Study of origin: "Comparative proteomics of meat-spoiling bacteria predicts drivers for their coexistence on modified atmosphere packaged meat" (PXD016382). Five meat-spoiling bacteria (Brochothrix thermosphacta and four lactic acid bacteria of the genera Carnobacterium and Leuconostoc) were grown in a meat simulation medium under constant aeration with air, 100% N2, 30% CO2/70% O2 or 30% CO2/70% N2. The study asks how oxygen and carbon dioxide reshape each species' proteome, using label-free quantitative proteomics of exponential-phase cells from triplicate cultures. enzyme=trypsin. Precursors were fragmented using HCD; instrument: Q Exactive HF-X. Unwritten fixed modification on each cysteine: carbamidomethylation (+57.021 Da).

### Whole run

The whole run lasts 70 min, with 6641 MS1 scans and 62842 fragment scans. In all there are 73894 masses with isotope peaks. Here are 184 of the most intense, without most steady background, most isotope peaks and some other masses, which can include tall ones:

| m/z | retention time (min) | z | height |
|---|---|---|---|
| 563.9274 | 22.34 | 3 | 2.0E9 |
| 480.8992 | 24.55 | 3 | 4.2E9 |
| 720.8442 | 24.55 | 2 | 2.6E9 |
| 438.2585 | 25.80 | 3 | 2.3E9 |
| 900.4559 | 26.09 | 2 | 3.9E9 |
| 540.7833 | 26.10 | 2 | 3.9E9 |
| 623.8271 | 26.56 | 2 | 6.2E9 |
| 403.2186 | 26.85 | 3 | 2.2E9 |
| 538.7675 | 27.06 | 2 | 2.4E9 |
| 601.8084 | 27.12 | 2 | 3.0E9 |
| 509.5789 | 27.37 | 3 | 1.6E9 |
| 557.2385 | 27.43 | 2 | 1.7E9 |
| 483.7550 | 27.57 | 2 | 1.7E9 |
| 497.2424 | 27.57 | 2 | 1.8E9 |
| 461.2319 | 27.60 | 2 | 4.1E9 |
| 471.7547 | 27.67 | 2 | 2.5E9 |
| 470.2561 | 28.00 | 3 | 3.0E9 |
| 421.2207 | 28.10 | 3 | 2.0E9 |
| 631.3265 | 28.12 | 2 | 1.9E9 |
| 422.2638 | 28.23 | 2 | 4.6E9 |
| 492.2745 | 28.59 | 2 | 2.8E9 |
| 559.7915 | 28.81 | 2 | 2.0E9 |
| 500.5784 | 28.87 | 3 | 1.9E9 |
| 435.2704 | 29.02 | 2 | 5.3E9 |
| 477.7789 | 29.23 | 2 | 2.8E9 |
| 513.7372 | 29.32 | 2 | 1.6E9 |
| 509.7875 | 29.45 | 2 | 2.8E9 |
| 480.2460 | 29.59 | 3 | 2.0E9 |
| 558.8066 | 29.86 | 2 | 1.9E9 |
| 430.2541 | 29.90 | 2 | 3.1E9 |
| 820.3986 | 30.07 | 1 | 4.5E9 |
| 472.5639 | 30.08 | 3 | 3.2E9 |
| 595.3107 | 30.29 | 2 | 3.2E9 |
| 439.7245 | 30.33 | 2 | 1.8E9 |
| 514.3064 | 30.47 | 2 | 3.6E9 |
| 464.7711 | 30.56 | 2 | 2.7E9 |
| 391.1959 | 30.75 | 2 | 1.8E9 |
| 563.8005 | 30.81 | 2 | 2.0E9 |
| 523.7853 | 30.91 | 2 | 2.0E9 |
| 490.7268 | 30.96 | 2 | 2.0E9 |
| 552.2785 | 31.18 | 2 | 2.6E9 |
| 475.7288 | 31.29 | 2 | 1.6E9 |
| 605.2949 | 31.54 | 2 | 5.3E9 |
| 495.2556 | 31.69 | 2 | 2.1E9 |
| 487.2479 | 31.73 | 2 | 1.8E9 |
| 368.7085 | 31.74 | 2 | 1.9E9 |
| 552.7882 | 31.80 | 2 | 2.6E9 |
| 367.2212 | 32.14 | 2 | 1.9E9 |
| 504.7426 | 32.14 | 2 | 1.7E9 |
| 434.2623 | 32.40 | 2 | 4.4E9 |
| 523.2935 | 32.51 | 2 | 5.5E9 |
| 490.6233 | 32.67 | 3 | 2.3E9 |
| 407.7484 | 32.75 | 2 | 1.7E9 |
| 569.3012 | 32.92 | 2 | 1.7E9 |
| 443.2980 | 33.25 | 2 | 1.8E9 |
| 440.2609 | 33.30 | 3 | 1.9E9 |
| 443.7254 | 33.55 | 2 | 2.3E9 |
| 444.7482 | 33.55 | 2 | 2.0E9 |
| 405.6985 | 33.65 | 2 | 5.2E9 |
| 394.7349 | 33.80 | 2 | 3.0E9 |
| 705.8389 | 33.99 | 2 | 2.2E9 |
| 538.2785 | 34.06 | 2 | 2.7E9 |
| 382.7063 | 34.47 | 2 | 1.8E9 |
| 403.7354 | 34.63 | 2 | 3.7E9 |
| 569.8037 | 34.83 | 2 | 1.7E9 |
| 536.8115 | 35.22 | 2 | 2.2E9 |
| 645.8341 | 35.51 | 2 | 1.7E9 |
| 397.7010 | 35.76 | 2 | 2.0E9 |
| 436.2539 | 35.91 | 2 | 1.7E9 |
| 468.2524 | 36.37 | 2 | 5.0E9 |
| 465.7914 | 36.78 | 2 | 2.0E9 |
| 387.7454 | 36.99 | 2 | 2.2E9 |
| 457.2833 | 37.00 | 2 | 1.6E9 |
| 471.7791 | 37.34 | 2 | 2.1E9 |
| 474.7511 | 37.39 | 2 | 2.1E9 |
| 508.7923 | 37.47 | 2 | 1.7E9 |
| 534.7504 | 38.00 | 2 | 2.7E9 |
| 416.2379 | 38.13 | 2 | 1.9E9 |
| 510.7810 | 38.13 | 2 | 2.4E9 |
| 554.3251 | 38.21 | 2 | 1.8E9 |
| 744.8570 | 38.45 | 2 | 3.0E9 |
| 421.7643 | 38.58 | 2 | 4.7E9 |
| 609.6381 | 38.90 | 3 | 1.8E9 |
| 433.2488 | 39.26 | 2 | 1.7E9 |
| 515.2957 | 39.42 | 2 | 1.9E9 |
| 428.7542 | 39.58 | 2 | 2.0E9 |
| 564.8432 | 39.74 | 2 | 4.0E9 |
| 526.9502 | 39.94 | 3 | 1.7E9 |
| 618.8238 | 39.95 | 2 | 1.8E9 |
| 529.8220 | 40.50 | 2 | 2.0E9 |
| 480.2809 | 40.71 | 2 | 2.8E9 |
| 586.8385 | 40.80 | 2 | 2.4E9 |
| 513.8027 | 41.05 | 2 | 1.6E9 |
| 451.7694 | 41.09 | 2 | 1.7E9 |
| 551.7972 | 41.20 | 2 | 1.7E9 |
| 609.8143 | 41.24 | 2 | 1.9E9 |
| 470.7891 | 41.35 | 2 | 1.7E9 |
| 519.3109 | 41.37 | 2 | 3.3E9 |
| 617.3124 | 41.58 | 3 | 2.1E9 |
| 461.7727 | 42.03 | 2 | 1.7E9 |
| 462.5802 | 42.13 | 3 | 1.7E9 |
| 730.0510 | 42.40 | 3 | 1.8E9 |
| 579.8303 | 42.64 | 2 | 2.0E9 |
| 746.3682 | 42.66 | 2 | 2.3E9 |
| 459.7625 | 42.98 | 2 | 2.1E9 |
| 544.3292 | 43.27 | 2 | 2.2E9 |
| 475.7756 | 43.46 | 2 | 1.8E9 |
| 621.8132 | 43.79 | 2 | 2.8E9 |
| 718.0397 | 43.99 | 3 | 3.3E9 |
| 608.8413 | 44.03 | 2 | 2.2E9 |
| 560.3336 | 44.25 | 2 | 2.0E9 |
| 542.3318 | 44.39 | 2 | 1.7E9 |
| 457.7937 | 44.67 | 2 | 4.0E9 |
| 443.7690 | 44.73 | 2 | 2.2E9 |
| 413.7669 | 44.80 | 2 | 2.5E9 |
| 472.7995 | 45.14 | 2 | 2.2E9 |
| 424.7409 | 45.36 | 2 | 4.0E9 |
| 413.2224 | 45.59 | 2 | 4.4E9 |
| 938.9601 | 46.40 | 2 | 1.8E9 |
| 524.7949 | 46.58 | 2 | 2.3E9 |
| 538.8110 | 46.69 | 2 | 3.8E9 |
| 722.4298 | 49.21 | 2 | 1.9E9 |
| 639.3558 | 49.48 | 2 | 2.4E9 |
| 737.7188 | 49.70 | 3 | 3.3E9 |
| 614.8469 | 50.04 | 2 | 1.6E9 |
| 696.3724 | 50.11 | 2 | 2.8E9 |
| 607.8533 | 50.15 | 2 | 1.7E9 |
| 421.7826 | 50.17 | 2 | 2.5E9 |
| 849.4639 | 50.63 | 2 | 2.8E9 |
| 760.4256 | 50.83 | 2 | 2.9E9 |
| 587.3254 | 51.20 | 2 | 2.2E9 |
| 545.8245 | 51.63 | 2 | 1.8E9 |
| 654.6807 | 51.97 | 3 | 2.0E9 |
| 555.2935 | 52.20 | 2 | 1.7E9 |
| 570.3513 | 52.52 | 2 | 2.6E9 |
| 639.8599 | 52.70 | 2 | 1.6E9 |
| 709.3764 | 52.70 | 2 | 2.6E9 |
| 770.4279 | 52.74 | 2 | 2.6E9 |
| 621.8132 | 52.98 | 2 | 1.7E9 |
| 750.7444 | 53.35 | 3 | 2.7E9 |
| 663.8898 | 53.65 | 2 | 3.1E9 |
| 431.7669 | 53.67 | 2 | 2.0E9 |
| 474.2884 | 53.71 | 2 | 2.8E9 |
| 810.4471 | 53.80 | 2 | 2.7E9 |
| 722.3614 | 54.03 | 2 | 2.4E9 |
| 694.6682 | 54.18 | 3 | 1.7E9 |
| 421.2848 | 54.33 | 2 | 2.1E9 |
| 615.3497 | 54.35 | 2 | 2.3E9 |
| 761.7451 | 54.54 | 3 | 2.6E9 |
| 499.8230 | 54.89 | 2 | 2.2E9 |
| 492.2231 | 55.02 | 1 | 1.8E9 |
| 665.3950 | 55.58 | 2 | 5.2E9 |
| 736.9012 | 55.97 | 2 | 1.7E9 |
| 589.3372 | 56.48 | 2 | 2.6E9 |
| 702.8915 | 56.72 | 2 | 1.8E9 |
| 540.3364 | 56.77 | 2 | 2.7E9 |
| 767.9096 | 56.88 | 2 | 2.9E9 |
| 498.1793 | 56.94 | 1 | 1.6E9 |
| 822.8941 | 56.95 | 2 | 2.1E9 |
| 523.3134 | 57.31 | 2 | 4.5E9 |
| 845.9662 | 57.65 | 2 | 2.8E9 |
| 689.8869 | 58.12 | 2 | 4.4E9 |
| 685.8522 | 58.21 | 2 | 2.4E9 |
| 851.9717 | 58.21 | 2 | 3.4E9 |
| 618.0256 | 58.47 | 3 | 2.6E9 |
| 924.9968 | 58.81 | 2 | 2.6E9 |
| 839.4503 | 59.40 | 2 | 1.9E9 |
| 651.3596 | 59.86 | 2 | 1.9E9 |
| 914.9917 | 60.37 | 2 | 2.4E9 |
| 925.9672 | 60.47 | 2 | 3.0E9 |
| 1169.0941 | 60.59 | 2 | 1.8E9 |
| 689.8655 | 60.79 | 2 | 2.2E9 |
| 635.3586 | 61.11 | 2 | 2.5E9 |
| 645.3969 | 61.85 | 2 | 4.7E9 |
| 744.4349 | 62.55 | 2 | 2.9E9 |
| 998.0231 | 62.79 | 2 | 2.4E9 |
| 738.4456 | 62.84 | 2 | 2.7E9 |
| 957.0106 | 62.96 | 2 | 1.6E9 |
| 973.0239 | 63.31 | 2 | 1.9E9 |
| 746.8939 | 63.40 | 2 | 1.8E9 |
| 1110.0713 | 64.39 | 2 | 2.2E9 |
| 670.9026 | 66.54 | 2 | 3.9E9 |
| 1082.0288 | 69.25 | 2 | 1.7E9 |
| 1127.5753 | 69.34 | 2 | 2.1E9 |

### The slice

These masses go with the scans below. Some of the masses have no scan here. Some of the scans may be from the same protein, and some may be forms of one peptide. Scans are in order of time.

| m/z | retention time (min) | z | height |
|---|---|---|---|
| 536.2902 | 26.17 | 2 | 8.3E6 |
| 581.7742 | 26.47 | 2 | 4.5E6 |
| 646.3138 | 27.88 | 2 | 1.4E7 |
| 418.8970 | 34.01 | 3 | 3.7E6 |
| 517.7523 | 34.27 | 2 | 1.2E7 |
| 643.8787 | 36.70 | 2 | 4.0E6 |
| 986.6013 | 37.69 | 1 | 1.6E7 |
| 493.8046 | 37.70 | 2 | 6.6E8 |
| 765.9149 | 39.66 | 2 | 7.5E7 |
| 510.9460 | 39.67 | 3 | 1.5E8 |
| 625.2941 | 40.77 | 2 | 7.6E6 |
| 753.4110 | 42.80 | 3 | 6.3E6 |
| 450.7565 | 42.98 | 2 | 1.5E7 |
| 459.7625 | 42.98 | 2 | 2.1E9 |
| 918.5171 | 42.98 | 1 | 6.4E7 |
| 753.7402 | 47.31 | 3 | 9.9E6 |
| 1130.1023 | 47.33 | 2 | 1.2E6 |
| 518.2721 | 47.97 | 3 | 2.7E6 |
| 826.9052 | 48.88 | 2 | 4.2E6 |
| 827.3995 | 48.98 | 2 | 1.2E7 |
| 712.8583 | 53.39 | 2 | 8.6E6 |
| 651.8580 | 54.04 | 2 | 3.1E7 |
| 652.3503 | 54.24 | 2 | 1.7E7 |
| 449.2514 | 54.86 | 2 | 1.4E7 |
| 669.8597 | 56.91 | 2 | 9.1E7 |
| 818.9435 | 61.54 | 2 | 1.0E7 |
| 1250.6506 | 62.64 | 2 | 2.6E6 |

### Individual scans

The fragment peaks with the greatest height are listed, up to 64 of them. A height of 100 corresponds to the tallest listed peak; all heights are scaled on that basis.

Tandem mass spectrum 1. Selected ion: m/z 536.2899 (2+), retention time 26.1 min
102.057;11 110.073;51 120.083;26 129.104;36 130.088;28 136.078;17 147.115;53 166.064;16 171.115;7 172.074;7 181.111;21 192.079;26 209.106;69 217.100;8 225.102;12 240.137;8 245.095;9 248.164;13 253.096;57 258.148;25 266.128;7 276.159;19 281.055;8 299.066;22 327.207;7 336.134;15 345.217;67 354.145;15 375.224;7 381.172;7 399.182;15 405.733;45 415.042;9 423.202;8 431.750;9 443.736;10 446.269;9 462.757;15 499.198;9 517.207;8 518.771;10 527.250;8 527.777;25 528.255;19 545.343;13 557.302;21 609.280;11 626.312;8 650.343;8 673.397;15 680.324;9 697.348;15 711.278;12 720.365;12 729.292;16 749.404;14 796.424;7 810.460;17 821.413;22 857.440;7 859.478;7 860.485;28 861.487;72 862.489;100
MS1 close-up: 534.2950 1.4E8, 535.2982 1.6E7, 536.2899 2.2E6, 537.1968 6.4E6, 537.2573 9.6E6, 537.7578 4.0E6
Annotated peaks:
147.115,y1
110.073,immonium H
405.733,y7^2
129.104,y1-18
130.088,y1-17
120.083,immonium F
527.777,p-17^2
258.148,y2-18
276.159,y2
810.460,y7
673.397,y6
697.348,b6
462.757,y8^2
399.182,b3
545.343,y5
609.280,b5-17
102.057,immonium E
245.095,b2-17
446.269,y4
680.324,b6-17
626.312,b5
527.250,b4
381.172,b3-18
375.224,y3
796.424,b7
Assignment: FNHQVAVEK
Confidence: 99%
Runners-up: nothing close
Source protein: tRNA-specific adenosine deaminase (tadA, A0AAW9K3T5)
Probable co-eluting peptide: DHTYPDPTK (2+), giving y2 248.164, b2 253.096, y3 345.217, b3 354.145, b4 517.207, y5 557.302, y6 720.365, b6 729.292, y7 821.413

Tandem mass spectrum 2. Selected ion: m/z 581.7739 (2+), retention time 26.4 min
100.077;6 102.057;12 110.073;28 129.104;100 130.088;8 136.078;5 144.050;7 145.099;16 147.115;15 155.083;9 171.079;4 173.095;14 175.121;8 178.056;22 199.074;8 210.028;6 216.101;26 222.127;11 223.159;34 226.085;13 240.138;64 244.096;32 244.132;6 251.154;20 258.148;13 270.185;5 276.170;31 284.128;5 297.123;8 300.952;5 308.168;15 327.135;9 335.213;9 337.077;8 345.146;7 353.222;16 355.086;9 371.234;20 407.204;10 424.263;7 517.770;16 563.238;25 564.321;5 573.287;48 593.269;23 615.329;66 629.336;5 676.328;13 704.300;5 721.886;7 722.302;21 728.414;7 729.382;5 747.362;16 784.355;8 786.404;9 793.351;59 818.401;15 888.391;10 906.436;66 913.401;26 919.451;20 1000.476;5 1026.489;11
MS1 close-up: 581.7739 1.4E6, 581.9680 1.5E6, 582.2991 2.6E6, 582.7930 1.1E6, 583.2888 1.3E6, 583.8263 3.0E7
Annotated peaks:
244.096,b2
216.101,a2
563.238,y5
919.451,y9
747.362,y7
818.401,y8
676.328,y6
226.085,b2-18
102.057,immonium E
327.135,b3-18
345.146,b3
Assignment: NETAAIKEDGD
Confidence: 99%
Runners-up: nothing close
Source protein: Large ribosomal subunit protein bL17 (rplQ, A0AAW9KBA1)

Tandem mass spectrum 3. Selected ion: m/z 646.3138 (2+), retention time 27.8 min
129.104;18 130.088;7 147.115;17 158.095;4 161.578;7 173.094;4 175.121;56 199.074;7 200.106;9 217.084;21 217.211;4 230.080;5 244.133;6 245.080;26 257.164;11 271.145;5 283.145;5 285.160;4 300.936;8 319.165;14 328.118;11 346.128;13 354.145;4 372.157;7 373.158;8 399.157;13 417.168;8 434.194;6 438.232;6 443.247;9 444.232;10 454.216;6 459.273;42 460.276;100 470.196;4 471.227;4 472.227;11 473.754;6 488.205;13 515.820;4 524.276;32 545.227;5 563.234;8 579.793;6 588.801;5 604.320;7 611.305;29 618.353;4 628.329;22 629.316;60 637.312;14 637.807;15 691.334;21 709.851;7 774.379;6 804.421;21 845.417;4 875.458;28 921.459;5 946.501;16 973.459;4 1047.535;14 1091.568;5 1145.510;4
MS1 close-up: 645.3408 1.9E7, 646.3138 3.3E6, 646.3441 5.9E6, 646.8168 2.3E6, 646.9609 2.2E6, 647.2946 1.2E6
Annotated peaks:
524.276,y10^2
875.458,y8
245.080,b2
691.334,y6
804.421,y7
217.084,a2
129.104,y1-18
147.115,y1
946.501,y9
319.165,y3
637.312,p-18^2
1047.535,y10
399.157,b4-18
488.205,b5
346.128,b3
328.118,b3-18
563.234,y5
417.168,b4
130.088,y1-17
579.793,y11-18^2
438.232,y8^2
244.133,y2-18
473.754,y9^2
434.194,y4
588.801,y11^2
545.227,y5-18
470.196,b5-18
1145.510,b11
973.459,b9
Assignment: N(+0.98)ETAAIKEDGDK
Confidence: 99%
Runners-up: nothing close
Source protein: Large ribosomal subunit protein bL17 (rplQ, A0AAW9KBA1)

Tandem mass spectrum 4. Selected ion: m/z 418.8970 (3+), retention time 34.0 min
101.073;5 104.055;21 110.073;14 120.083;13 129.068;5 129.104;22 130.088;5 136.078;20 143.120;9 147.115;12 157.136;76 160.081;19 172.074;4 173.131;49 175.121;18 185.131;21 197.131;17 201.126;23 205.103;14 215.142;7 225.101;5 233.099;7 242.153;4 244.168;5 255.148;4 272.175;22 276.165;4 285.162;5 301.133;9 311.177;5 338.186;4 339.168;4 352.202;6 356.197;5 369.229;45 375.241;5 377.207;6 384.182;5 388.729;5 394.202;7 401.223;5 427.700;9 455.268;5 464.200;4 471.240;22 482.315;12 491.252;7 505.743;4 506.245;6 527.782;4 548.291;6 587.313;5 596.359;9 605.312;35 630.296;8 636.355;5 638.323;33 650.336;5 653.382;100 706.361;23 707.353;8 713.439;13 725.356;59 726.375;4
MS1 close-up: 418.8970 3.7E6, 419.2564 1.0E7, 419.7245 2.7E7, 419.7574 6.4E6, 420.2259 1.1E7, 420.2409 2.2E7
Annotated peaks:
173.131,a2
201.126,b2
129.104,y1-18
471.240,y9^2
110.073,immonium H
120.083,immonium F
147.115,y1
394.202,y7^2
130.088,y1-17
650.336,y6
101.073,immonium Q
527.782,y10^2
Assignment: TVIPGHFGQGNK
Confidence: 90%
Runners-up: nothing close
Source protein: MBL fold hydrolase (RAK27_11655, A0AAW9JUT2)
Probable co-eluting peptide: AIGNLPPR (2+), giving y1 175.121, b2 185.131, b3 242.153, y2 272.175, b4 356.197, y3 369.229, y4 482.315, y5 596.359, y6 653.382

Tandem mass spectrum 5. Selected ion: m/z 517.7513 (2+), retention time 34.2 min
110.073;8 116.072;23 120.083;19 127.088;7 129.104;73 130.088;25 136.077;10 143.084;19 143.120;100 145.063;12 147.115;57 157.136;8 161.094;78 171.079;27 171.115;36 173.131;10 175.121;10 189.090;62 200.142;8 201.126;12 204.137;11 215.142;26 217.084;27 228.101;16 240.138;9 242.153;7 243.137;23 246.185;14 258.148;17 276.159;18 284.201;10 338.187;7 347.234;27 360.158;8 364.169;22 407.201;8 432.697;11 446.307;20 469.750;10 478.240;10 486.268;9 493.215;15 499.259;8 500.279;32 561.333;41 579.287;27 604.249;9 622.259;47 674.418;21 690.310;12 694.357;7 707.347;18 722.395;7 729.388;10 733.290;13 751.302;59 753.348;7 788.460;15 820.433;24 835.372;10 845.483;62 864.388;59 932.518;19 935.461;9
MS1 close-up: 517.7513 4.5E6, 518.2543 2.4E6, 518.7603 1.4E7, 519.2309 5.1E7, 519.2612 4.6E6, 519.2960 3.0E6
Annotated peaks:
143.120,a2
129.104,y1-18
864.388,y7
751.302,y6
147.115,y1
622.259,y5
171.115,b2
130.088,y1-17
364.169,y3
493.215,y4
733.290,y6-18
204.137,y2
432.697,y7^2
284.201,b3
604.249,y5-18
Assignment: GILEEECGK
Confidence: 99%
Runners-up: nothing close
Source protein: tRNA-specific adenosine deaminase (tadA, A0AAW9K3T5)

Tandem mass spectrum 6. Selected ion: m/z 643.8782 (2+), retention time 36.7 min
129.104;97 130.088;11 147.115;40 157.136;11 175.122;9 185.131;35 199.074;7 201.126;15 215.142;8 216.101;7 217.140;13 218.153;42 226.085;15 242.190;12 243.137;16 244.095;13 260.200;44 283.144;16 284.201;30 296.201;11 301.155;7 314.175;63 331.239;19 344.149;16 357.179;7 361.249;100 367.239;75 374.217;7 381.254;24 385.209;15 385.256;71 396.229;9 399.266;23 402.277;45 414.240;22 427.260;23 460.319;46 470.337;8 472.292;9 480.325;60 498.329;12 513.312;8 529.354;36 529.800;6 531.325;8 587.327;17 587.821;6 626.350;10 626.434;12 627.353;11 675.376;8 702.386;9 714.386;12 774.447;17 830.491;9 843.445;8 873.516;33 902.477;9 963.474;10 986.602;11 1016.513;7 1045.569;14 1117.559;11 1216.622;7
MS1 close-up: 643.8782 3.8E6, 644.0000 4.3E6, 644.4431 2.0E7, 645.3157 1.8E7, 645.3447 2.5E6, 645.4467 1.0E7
Annotated peaks:
129.104,y1-18
147.115,y1
873.516,y8
414.240,b4
774.447,y7
283.144,b3-18
986.602,y9
130.088,y1-17
396.229,b4-18
675.376,y6
513.312,b5
301.155,b3
Assignment: GDKIVVESALQK
Confidence: 60%
Runners-up: GDKIVVESAQLK (prob. 25%)
These differ by one swap of neighbours.
Source protein: Large ribosomal subunit protein bL17 (rplQ, A0AAW9KBA1), if the peptide is right

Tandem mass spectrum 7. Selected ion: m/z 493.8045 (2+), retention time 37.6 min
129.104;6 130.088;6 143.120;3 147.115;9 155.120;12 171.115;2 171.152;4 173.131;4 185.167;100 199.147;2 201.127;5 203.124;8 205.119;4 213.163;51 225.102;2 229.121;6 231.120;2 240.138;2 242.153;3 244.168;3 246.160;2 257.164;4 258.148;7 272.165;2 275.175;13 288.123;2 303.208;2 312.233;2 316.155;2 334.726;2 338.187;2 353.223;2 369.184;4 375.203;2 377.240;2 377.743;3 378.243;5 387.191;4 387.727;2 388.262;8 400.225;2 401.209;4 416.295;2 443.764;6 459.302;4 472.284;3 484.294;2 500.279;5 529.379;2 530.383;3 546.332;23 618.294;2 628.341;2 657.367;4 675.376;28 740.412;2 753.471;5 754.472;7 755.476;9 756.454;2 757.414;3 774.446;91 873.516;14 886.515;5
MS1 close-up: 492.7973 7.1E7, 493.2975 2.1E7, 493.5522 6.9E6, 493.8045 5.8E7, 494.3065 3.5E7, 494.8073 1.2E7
Annotated peaks:
185.167,a2
774.446,y7
213.163,b2
675.376,y6
546.332,y5
873.516,y8
275.175,y2
147.115,y1
388.262,y3
258.148,y2-17
130.088,y1-17
129.104,y1-18
229.121,internal VE
201.127,internal VE-28
257.164,y2-18
171.152,internal VV-28
657.367,y6-18
401.209,internal ESAL
459.302,y4
387.191,internal VESA
242.153,internal LQ
757.414,y7-17
199.147,internal VV
312.233,b3
316.155,internal VES
288.123,internal ESA
272.165,internal SAL
387.727,y7^2
400.225,internal SALQ
Assignment: IVVESALQK
Confidence: 99%
Runners-up: nothing close
Source protein: Large ribosomal subunit protein bL17 (rplQ, A0AAW9KBA1)
Probable co-eluting peptide: VMSHLLGVK (2+), giving b2 231.120, y3 303.208, y4 416.295, y5 529.379, y7 753.471

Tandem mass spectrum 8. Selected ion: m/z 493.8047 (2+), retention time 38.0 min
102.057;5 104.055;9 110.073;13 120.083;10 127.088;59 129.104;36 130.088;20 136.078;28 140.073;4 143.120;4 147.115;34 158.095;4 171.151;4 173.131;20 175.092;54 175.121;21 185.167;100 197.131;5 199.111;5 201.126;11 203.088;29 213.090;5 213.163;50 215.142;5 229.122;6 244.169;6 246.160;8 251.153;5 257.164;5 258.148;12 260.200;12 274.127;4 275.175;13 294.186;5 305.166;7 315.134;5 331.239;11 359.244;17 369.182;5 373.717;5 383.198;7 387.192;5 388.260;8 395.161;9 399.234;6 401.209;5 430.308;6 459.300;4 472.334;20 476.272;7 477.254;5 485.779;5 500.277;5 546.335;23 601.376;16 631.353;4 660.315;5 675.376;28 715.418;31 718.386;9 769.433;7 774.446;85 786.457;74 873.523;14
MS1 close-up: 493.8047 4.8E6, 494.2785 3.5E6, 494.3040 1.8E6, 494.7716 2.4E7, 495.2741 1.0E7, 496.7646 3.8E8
The same precursor as scan 7 and at about the same time. Shared peaks include scan 7's y1, y2, y3, y4, y5, y6, y7 and y8.
Annotated peaks:
185.167,a2
774.446,y7
213.163,b2
129.104,y1-18
147.115,y1
675.376,y6
546.335,y5
130.088,y1-17
873.523,y8
275.175,y2
258.148,y2-17
388.260,y3
401.209,internal ESAL
257.164,y2-18
102.057,immonium E
387.192,internal VESA
459.300,y4
Assignment: IVVESALQK
Confidence: 99%
Runners-up: nothing close
Source protein: Large ribosomal subunit protein bL17 (rplQ, A0AAW9KBA1)
Probable co-eluting peptide: AMANEIIAR (2+), giving y1 175.121, b2 203.088, y2 246.160, b3 274.127, y3 359.244, y4 472.334, y5 601.376, y6 715.418, y7 786.457

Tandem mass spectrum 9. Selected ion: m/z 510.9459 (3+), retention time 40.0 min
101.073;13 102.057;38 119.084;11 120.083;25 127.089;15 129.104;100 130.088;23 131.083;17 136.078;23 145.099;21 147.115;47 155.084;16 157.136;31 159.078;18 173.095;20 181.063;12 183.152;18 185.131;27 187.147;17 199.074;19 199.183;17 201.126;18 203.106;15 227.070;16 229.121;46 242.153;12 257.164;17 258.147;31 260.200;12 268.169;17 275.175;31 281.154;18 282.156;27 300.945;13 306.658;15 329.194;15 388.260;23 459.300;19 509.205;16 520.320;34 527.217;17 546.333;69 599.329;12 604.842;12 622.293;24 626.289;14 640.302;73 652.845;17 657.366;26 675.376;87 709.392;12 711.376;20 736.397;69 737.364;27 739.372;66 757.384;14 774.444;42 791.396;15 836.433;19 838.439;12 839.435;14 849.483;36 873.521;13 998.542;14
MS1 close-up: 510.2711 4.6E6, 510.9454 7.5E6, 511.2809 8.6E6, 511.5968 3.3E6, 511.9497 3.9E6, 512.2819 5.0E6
Against scan 8, this peptide measures about 544.22 Da heavier. Recurring here: scan 8's y1, y2, y3, y4, y5, y6, y7 and y8. Shifted by that mass: scan 8's b2 to 757.384 (b7 here).
Annotated peaks:
129.104,y1-18
675.376,y6
640.302,b6-18
546.333,y5
739.372,b7-18
147.115,y1
774.444,y7
102.057,a1
258.147,y2-17
275.175,y2
657.366,y6-18
388.260,y3
130.088,y1-17
459.300,y4
257.164,y2-18
527.217,b5-18
227.070,b2-18
839.435,b8-17
757.384,b7
101.073,immonium Q
873.521,y8
838.439,b8-18
Assignment: EDGDKIVVESALQK
Confidence: 99%
Runners-up: nothing close
Source protein: Large ribosomal subunit protein bL17 (rplQ, A0AAW9KBA1)

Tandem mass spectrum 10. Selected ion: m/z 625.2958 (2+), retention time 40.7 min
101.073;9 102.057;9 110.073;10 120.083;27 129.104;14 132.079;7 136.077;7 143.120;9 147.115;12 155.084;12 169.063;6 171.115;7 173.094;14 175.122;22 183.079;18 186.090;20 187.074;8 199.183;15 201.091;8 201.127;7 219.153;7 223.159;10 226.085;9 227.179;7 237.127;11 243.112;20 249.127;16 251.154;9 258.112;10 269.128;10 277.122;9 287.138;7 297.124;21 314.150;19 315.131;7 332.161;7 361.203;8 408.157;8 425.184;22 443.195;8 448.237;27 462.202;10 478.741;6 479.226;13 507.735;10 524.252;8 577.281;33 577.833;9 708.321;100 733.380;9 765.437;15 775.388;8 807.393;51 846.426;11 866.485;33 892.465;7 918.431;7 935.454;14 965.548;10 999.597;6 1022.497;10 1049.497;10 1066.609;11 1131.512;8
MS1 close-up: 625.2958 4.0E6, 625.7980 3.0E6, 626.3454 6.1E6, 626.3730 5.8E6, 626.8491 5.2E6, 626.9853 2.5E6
Annotated peaks:
708.321,y5
807.393,y6
577.281,y4
448.237,y3
425.184,b4-18
175.122,y1
297.124,b3-18
186.090,internal AN
243.112,internal NQ
314.150,internal ANQ
183.079,b2-18
173.094,a2
935.454,y7
1049.497,y8
101.073,immonium Q
102.057,a1
524.252,b5-18
443.195,b4
361.203,y2
201.091,b2
315.131,b3
918.431,y7-17
287.138,a3
Assignment: EANQVMESWR
Confidence: 99%
Runners-up: nothing close
Source protein: tRNA-specific adenosine deaminase (tadA, A0AAW9K3T5)

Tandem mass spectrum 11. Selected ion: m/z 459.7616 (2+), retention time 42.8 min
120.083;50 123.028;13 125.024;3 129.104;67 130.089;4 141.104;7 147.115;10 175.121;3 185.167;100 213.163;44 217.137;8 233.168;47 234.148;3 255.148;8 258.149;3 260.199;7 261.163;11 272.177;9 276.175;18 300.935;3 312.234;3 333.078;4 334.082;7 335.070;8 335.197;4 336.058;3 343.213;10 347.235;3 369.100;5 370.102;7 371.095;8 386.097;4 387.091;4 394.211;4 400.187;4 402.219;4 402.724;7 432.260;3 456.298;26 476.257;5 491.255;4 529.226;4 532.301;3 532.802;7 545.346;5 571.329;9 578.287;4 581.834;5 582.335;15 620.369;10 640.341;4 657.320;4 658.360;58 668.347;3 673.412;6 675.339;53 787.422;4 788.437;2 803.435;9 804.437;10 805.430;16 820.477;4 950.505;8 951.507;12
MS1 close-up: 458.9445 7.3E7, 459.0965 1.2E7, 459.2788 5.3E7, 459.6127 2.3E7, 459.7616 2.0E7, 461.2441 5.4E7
Annotated peaks:
658.360,y6
120.083,immonium F
233.168,a2
456.298,y4
805.430,y7
261.163,b2
343.213,y3
571.329,y5
272.177,y2
255.148,y2-17
787.422,y7-18
394.211,y7-18^2
175.121,y1
Assignment: LFSDIAPR
Confidence: 99%
Runners-up: nothing close
Source protein: Large ribosomal subunit protein bL17 (rplQ, A0AAW9KBA1)
Probable co-eluting peptide: VIVLFKPSSQEK (3+), giving y1 147.115, b2 213.163, b3 312.234, y4 491.255, y5 578.287, y6 675.339, y7 803.435, y8 950.505

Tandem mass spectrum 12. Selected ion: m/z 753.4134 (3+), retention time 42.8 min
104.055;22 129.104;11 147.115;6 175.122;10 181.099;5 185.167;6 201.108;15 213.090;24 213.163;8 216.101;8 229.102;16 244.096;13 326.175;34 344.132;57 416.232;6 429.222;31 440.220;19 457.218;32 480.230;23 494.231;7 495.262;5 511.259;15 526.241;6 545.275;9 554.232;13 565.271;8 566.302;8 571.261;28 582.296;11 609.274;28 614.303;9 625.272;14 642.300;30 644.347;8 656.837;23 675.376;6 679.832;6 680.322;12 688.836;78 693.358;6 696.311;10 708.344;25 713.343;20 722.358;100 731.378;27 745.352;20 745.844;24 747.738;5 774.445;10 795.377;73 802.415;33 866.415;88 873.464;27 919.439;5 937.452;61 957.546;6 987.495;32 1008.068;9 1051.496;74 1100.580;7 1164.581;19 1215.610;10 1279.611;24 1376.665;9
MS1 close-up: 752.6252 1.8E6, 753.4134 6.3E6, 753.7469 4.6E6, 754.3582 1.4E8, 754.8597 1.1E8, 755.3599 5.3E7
Relative to scan 9, this peptide measures about 727.40 Da heavier. Shared peaks include that scan's y1, y6 and y7.
Annotated peaks:
244.096,b2
129.104,y1-18
582.296,b6-18
774.445,y7
1008.068,y19^2
216.101,a2
957.546,y18^2
675.376,y6
147.115,y1
693.358,b13^2
747.738,p-17^3
Assignment: NETAAIKEDGDKIVVESALQK
Confidence: 90%
Runners-up: nothing close
Source protein: Large ribosomal subunit protein bL17 (rplQ, A0AAW9KBA1)

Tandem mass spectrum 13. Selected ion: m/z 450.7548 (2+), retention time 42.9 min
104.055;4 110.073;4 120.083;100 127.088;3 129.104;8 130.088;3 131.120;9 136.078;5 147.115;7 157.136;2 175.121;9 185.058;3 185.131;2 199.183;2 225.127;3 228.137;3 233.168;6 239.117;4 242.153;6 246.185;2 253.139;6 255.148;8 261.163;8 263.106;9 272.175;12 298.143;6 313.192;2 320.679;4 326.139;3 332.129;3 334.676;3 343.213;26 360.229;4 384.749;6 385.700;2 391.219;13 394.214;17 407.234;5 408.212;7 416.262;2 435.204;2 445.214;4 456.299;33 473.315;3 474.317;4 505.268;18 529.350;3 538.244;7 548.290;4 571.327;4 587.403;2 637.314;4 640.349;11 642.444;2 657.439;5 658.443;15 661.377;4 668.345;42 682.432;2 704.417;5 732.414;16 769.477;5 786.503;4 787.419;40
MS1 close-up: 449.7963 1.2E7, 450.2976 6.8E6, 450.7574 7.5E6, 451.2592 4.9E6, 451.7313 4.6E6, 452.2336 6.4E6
Against scan 11, the neutral mass is about 18.01 Da lighter. Shared peaks include scan 11's b2, y1, y2, y3, y4 and y5. Moved by the same mass: scan 11's y6 to 640.349, y7 to 787.419.
Annotated peaks:
120.083,immonium F
787.419,y7
456.299,y4
343.213,y3
394.214,y7^2
272.175,y2
640.349,y6
175.121,y1
261.163,b2
255.148,y2-17
233.168,a2
298.143,internal S(-18.01)DI
571.327,y5
320.679,y6^2
445.214,b4
332.129,internal FS(-18.01)D
185.058,internal S(-18.01)D
185.131,internal IA
385.700,y7-17^2
157.136,internal IA-28
Assignment: LFS(-18.01)DIAPR
Confidence: 85%
Runners-up: nothing close
Source protein: Large ribosomal subunit protein bL17 (rplQ, A0AAW9KBA1)

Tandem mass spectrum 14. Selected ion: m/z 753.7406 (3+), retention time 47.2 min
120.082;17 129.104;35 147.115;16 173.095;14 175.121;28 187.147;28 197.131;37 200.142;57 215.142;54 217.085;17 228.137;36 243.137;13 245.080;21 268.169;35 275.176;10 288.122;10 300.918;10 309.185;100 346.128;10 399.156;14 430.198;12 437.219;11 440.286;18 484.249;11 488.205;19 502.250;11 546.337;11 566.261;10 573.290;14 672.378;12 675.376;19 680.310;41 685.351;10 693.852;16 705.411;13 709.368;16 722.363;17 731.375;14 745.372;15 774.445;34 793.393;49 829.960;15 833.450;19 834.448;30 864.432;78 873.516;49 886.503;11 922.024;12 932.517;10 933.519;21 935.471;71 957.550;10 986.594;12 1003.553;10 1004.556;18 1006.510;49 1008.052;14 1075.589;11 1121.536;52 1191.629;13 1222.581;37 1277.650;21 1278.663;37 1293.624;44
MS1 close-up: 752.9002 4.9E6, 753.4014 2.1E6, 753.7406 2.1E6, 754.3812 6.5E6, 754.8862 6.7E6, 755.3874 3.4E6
Compared with scan 12, this peptide measures about 0.98 Da heavier. Shared peaks include that scan's y1, y6, y7 and y18^2. Shifted by that mass, divided by the ion's charge: that scan's b2 to 245.080, b13^2 to 693.852.
Annotated peaks:
873.516,y8
129.104,y1-18
774.445,y7
245.080,b2
488.205,b5
675.376,y6
217.085,a2
147.115,y1
693.852,b13^2
829.960,y15^2
399.156,b4-18
672.378,y19^3
922.024,y17^2
986.594,y9
546.337,y5
886.503,y16^2
275.176,y2
346.128,b3
957.550,y18^2
Assignment: N(+0.98)ETAAIKEDGDKIVVESALQK
Confidence: 98%
Runners-up: nothing close
Source protein: Large ribosomal subunit protein bL17 (rplQ, A0AAW9KBA1)

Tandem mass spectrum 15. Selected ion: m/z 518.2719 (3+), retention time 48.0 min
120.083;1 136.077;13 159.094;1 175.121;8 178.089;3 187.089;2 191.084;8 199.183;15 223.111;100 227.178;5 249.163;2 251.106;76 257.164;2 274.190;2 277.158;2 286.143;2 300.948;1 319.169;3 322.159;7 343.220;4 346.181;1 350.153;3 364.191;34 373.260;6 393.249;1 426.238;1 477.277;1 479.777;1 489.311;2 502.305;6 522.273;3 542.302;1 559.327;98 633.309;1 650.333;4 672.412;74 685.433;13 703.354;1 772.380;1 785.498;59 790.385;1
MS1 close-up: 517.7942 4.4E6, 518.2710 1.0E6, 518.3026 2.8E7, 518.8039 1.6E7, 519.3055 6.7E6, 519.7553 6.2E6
Annotated peaks:
175.121,y1
650.333,y5
522.273,y4
257.164,b3
120.083,immonium F
790.385,b8
633.309,y5-17
703.354,b7
772.380,b8-18
Assignment: KAGMSIDSLQEFAR
Confidence: 90%
Runners-up: nothing close
Source protein: MerR family transcriptional regulator (RAK27_09685, A0AAW9JZ91)

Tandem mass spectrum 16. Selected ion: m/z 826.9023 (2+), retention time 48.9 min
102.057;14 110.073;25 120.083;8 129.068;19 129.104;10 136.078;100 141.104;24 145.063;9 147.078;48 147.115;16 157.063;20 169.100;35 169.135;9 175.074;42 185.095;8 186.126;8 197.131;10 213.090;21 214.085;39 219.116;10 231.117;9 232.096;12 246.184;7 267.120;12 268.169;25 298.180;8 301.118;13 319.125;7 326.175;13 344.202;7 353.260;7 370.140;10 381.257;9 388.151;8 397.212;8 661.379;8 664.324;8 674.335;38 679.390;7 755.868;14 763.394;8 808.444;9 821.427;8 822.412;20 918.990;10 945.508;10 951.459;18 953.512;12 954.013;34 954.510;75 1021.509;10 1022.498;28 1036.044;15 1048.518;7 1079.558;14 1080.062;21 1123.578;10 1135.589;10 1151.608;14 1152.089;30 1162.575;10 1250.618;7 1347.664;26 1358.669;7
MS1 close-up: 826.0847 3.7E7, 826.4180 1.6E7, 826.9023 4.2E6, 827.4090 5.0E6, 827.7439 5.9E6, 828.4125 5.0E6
Annotated peaks:
136.078,immonium Y
674.335,y13^2
1022.498,y10
1347.664,y13
822.412,y8
951.459,y9
147.115,y1
102.057,immonium E
755.868,y14^2
326.175,internal PDL
1135.589,y11
129.104,y1-18
397.212,internal PDLA
1250.618,y12
Assignment: AAYPDLAEGSLEMSAK
Confidence: 90%
Runners-up: nothing close
Source protein: MBL fold hydrolase (RAK27_11655, A0AAW9JUT2)

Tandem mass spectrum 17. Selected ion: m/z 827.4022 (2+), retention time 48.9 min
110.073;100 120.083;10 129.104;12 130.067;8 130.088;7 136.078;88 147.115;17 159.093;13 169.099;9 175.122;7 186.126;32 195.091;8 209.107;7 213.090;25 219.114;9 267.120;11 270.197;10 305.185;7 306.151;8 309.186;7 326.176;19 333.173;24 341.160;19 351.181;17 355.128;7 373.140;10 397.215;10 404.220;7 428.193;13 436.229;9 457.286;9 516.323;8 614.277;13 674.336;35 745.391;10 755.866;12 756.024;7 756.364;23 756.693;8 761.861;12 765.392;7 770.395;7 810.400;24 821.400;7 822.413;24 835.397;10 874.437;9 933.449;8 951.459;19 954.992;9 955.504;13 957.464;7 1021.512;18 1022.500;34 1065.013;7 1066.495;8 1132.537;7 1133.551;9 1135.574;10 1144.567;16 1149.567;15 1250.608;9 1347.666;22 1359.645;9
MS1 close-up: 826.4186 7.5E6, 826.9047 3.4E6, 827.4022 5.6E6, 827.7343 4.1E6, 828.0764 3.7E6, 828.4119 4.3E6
Annotated peaks:
136.078,immonium Y
674.336,y13^2
1022.500,y10
822.413,y8
756.364,y14^2 13C
1347.666,y13
951.459,y9
326.176,internal PDL
147.115,y1
129.104,y1-18
755.866,y14^2
1135.574,y11
397.215,internal PDLA
1250.608,y12
436.229,y4
933.449,y9-18
306.151,b3
130.088,y1-17
765.392,y7
305.185,y3
Assignment: AAYPDLAEGSLEMSAK picked at isotope +1
Confidence: 90%
Runners-up: nothing close
Source protein: MBL fold hydrolase (RAK27_11655, A0AAW9JUT2)

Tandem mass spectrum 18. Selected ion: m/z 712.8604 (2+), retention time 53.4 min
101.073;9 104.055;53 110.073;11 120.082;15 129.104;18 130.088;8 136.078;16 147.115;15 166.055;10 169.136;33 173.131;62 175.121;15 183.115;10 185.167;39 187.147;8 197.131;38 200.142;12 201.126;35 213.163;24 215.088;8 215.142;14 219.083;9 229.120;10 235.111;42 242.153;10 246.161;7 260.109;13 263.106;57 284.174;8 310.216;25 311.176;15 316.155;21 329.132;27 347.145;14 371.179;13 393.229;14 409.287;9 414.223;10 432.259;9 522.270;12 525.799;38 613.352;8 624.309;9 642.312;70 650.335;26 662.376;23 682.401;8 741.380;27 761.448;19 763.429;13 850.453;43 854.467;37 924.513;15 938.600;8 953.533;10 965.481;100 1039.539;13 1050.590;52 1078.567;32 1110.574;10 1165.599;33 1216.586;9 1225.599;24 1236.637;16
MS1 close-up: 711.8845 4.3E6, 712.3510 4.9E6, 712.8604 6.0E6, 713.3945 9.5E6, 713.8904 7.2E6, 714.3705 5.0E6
Against scan 15, this peptide measures about 128.09 Da lighter. Recurring here: that scan's y1, y4 and y5.
Annotated peaks:
965.481,y8
104.055,immonium M
850.453,y7
1165.599,y10
1078.567,y9
329.132,b4-18
650.335,y5
175.121,y1
120.082,immonium F
393.229,y3
347.145,b4
260.109,b3
522.270,y4
101.073,a2
246.161,y2
Assignment: AGMSIDSLQEFAR
Confidence: 90%
Runners-up: nothing close
Source protein: MerR family transcriptional regulator (RAK27_09685, A0AAW9JZ91)
Probable co-eluting peptide: SIDADYVMVTVGR (2+), giving b2 201.126, b3 316.155, y4 432.259, y6 662.376, y7 761.448, y8 924.513, y9 1039.539, y10 1110.574, y11 1225.599

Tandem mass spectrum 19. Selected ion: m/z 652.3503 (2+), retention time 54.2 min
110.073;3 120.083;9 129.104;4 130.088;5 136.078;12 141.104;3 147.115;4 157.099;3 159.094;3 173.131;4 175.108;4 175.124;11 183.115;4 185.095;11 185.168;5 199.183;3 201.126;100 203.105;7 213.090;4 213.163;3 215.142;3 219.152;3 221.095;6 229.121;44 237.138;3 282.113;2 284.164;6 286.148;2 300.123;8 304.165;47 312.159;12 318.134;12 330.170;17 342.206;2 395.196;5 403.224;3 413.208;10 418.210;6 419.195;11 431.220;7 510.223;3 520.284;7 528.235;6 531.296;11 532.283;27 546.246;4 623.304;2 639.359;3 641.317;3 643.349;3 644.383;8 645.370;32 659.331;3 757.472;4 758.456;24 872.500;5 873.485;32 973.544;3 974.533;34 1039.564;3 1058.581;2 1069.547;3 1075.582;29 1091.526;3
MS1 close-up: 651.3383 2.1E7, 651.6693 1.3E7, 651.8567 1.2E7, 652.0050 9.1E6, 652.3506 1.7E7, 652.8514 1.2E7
Annotated peaks:
201.126,a2
304.165,y2
229.121,b2
974.533,y8
873.485,y7
645.370,y5
1075.582,y9
532.283,y4
758.456,y6
330.170,b3
318.134,internal TTD
312.159,b3-18
175.124,y1
419.195,y3
185.095,internal TT-18
413.208,b4-18
300.123,internal TTD-18
431.220,b4
203.105,internal TT
528.235,b5-18
546.246,b5
175.108,internal TT-28
641.317,b6-18
659.331,b6
215.142,internal LT
643.349,p-18^2
403.224,a4
342.206,internal DLI
Assignment: DLTTDLIIN(+0.98)ER
Confidence: 99%
Runners-up: nothing close
Source protein: Large ribosomal subunit protein bL17 (rplQ, A0AAW9KBA1)

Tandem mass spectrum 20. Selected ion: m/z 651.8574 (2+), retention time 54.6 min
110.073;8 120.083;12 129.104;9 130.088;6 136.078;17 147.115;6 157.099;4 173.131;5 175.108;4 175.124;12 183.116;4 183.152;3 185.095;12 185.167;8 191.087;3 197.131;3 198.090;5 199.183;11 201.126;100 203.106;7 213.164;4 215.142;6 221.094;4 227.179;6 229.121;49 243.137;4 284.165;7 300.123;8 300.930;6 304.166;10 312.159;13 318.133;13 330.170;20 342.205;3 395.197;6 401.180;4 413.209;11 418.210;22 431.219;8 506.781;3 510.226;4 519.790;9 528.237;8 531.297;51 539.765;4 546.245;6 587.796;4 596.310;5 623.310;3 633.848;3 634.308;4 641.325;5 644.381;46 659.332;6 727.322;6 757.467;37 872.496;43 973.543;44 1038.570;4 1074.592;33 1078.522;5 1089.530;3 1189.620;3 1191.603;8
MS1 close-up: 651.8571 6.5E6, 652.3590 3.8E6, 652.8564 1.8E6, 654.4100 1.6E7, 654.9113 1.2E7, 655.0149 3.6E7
Against scan 19, this peptide measures about 0.99 Da lighter. Recurring here: that scan's b2, b3, b4, b5, b6, y1 and y2. Shifted by that mass: scan 19's y3 to 418.210, y4 to 531.297, y5 to 644.381, y6 to 757.467, y7 to 872.496.
Annotated peaks:
201.126,a2
531.297,y4
229.121,b2
644.381,y5
973.543,y8
872.496,y7
757.467,y6
1074.592,y9
418.210,y3
330.170,b3
318.133,internal TTD
312.159,b3-18
175.124,y1
185.095,internal TT-18
413.209,b4-18
199.183,internal LI-28
304.166,y2
528.237,b5-18
300.123,internal TTD-18
431.219,b4
203.106,internal TT
227.179,internal LI
215.142,internal LT
659.332,b6
546.245,b5
641.325,b6-18
401.180,y3-17
175.108,internal TT-28
342.205,internal DLI
197.131,internal LT-18
Assignment: DLTTDLIINER
Confidence: 99%
Runners-up: nothing close
Source protein: Large ribosomal subunit protein bL17 (rplQ, A0AAW9KBA1)

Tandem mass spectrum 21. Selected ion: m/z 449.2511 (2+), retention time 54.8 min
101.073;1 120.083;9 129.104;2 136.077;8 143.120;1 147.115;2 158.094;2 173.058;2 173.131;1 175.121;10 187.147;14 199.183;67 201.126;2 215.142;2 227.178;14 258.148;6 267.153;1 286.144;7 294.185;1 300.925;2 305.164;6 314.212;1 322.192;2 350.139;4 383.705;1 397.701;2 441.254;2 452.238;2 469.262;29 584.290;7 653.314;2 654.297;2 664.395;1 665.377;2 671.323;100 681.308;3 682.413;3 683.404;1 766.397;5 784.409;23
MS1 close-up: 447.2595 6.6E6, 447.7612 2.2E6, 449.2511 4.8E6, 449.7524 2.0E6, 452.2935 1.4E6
Annotated peaks:
671.323,y5
199.183,a2
469.262,y3
784.409,y6
227.178,b2
175.121,y1
120.083,immonium F
584.290,y4
305.164,y2-17
766.397,y6-18
350.139,internal SDF
322.192,y2
654.297,y5-17
452.238,y3-17
201.126,internal LS
653.314,y5-18
158.094,y1-17
173.131,internal LS-28
383.705,y6-18^2
314.212,b3
Assignment: LLSDFFR
Confidence: 99%
Runners-up: nothing close
Source protein: tRNA-specific adenosine deaminase (tadA, A0AAW9K3T5)

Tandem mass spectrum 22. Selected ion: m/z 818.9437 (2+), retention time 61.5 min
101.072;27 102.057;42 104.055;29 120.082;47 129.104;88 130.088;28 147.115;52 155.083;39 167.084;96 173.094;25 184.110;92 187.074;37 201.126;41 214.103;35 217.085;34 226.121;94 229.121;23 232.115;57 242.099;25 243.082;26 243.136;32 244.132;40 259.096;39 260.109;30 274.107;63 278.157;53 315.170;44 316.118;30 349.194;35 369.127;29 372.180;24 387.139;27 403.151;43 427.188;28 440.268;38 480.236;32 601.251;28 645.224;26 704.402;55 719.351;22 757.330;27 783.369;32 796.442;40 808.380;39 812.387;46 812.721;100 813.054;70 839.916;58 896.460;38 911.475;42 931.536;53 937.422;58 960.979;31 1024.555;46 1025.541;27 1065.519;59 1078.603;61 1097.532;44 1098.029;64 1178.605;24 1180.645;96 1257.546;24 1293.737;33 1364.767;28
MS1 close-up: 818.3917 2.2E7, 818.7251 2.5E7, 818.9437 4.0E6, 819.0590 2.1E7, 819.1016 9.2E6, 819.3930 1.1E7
Annotated peaks:
1078.603,y9
704.402,y6
931.536,y8
120.082,immonium F
102.057,a1
201.126,a2
427.188,b4-18
229.121,b2
Assignment: EVSELFNLSIDTLR picked at isotope +1
Confidence: 60%
Runners-up: nothing close
Source protein: MerR family transcriptional regulator (RAK27_09685, A0AAW9JZ91), if the peptide is right

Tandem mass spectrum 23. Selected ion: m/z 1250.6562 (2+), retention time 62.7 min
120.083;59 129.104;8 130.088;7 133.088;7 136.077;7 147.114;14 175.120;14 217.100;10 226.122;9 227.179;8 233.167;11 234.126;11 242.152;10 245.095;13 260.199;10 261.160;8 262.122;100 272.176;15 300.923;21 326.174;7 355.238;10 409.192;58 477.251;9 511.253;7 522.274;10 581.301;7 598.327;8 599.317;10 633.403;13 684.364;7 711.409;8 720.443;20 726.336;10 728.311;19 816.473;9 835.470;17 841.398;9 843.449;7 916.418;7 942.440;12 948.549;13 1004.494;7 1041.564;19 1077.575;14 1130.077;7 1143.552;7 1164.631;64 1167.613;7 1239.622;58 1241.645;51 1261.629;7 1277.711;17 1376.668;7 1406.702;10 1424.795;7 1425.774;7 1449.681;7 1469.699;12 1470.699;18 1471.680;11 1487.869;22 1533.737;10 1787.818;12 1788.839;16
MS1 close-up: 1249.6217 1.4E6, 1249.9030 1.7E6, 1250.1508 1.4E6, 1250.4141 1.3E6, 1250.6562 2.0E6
Annotated peaks:
1241.645,p-17^2
175.120,y1
242.152,b2
355.238,b3
711.409,b6
1261.629,y10
1376.668,y11
1004.494,y8
Assignment: QILIDQLEAVDEKLEEMQQAR picked at isotope +1
Confidence: 65%
Runners-up: nothing close
Source protein: MerR family transcriptional regulator (RAK27_09685, A0AAW9JZ91), if the peptide is right

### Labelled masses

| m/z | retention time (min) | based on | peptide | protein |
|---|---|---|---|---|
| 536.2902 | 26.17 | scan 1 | FNHQVAVEK | tadA |
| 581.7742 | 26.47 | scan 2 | NETAAIKEDGD | rplQ |
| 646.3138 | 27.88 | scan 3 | N(+0.98)ETAAIKEDGDK | rplQ |
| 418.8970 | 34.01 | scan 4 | TVIPGHFGQGNK | MBL fold hydrolase (A0AAW9JUT2) |
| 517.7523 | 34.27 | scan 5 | GILEEECGK | tadA |
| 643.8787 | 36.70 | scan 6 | GDKIVVESALQK (uncertain) | rplQ, if the peptide is right |
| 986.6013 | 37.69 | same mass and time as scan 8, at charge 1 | IVVESALQK | rplQ |
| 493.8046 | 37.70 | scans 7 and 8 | IVVESALQK | rplQ |
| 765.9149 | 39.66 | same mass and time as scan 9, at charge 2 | EDGDKIVVESALQK | rplQ |
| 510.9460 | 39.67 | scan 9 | EDGDKIVVESALQK | rplQ |
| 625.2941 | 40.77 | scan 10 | EANQVMESWR | tadA |
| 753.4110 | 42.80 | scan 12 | NETAAIKEDGDKIVVESALQK | rplQ |
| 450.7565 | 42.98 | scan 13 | LFS(-18.01)DIAPR | rplQ |
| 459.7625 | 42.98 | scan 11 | LFSDIAPR | rplQ |
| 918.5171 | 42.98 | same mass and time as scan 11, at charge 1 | LFSDIAPR | rplQ |
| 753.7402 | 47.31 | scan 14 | N(+0.98)ETAAIKEDGDKIVVESALQK | rplQ |
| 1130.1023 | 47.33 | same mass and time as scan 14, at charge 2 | N(+0.98)ETAAIKEDGDKIVVESALQK | rplQ |
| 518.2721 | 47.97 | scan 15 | KAGMSIDSLQEFAR | MerR family transcriptional regulator (A0AAW9JZ91) |
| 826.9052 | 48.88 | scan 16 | AAYPDLAEGSLEMSAK | MBL fold hydrolase (A0AAW9JUT2) |
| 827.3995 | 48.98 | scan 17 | AAYPDLAEGSLEMSAK picked at isotope +1 | MBL fold hydrolase (A0AAW9JUT2) |
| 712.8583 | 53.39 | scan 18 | AGMSIDSLQEFAR | MerR family transcriptional regulator (A0AAW9JZ91) |
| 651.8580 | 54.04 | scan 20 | DLTTDLIINER | rplQ |
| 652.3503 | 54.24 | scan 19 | DLTTDLIIN(+0.98)ER | rplQ |
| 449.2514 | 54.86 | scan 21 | LLSDFFR | tadA |
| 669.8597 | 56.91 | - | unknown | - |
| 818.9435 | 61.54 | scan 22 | EVSELFNLSIDTLR picked at isotope +1 (uncertain) | MerR family transcriptional regulator (A0AAW9JZ91), if the peptide is right |
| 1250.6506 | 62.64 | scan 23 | QILIDQLEAVDEKLEEMQQAR picked at isotope +1 (uncertain) | MerR family transcriptional regulator (A0AAW9JZ91), if the peptide is right |

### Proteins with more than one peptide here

- Scans 1, 5, 10 and 21: 4 peptides of tRNA-specific adenosine deaminase (tadA, A0AAW9K3T5). These scans cover residues 64-73 and 125-149 of its 173 residues.
- Scans 2, 3, 7, 8, 9, 11, 12, 13, 14, 19 and 20: 7 peptides of Large ribosomal subunit protein bL17 (rplQ, A0AAW9KBA1). These scans cover residues 19-29 and 68-96 of its 126 residues. Scan 6 may belong here too.
- Scans 4, 16 and 17: 2 peptides of MBL fold hydrolase (RAK27_11655, A0AAW9JUT2). These scans cover residues 246-257 and 292-307 of its 316 residues.
- Scans 15 and 18: 2 peptides of MerR family transcriptional regulator (RAK27_09685, A0AAW9JZ91). These scans cover residues 55-68 of its 142 residues. Scans 22 and 23 may belong here too.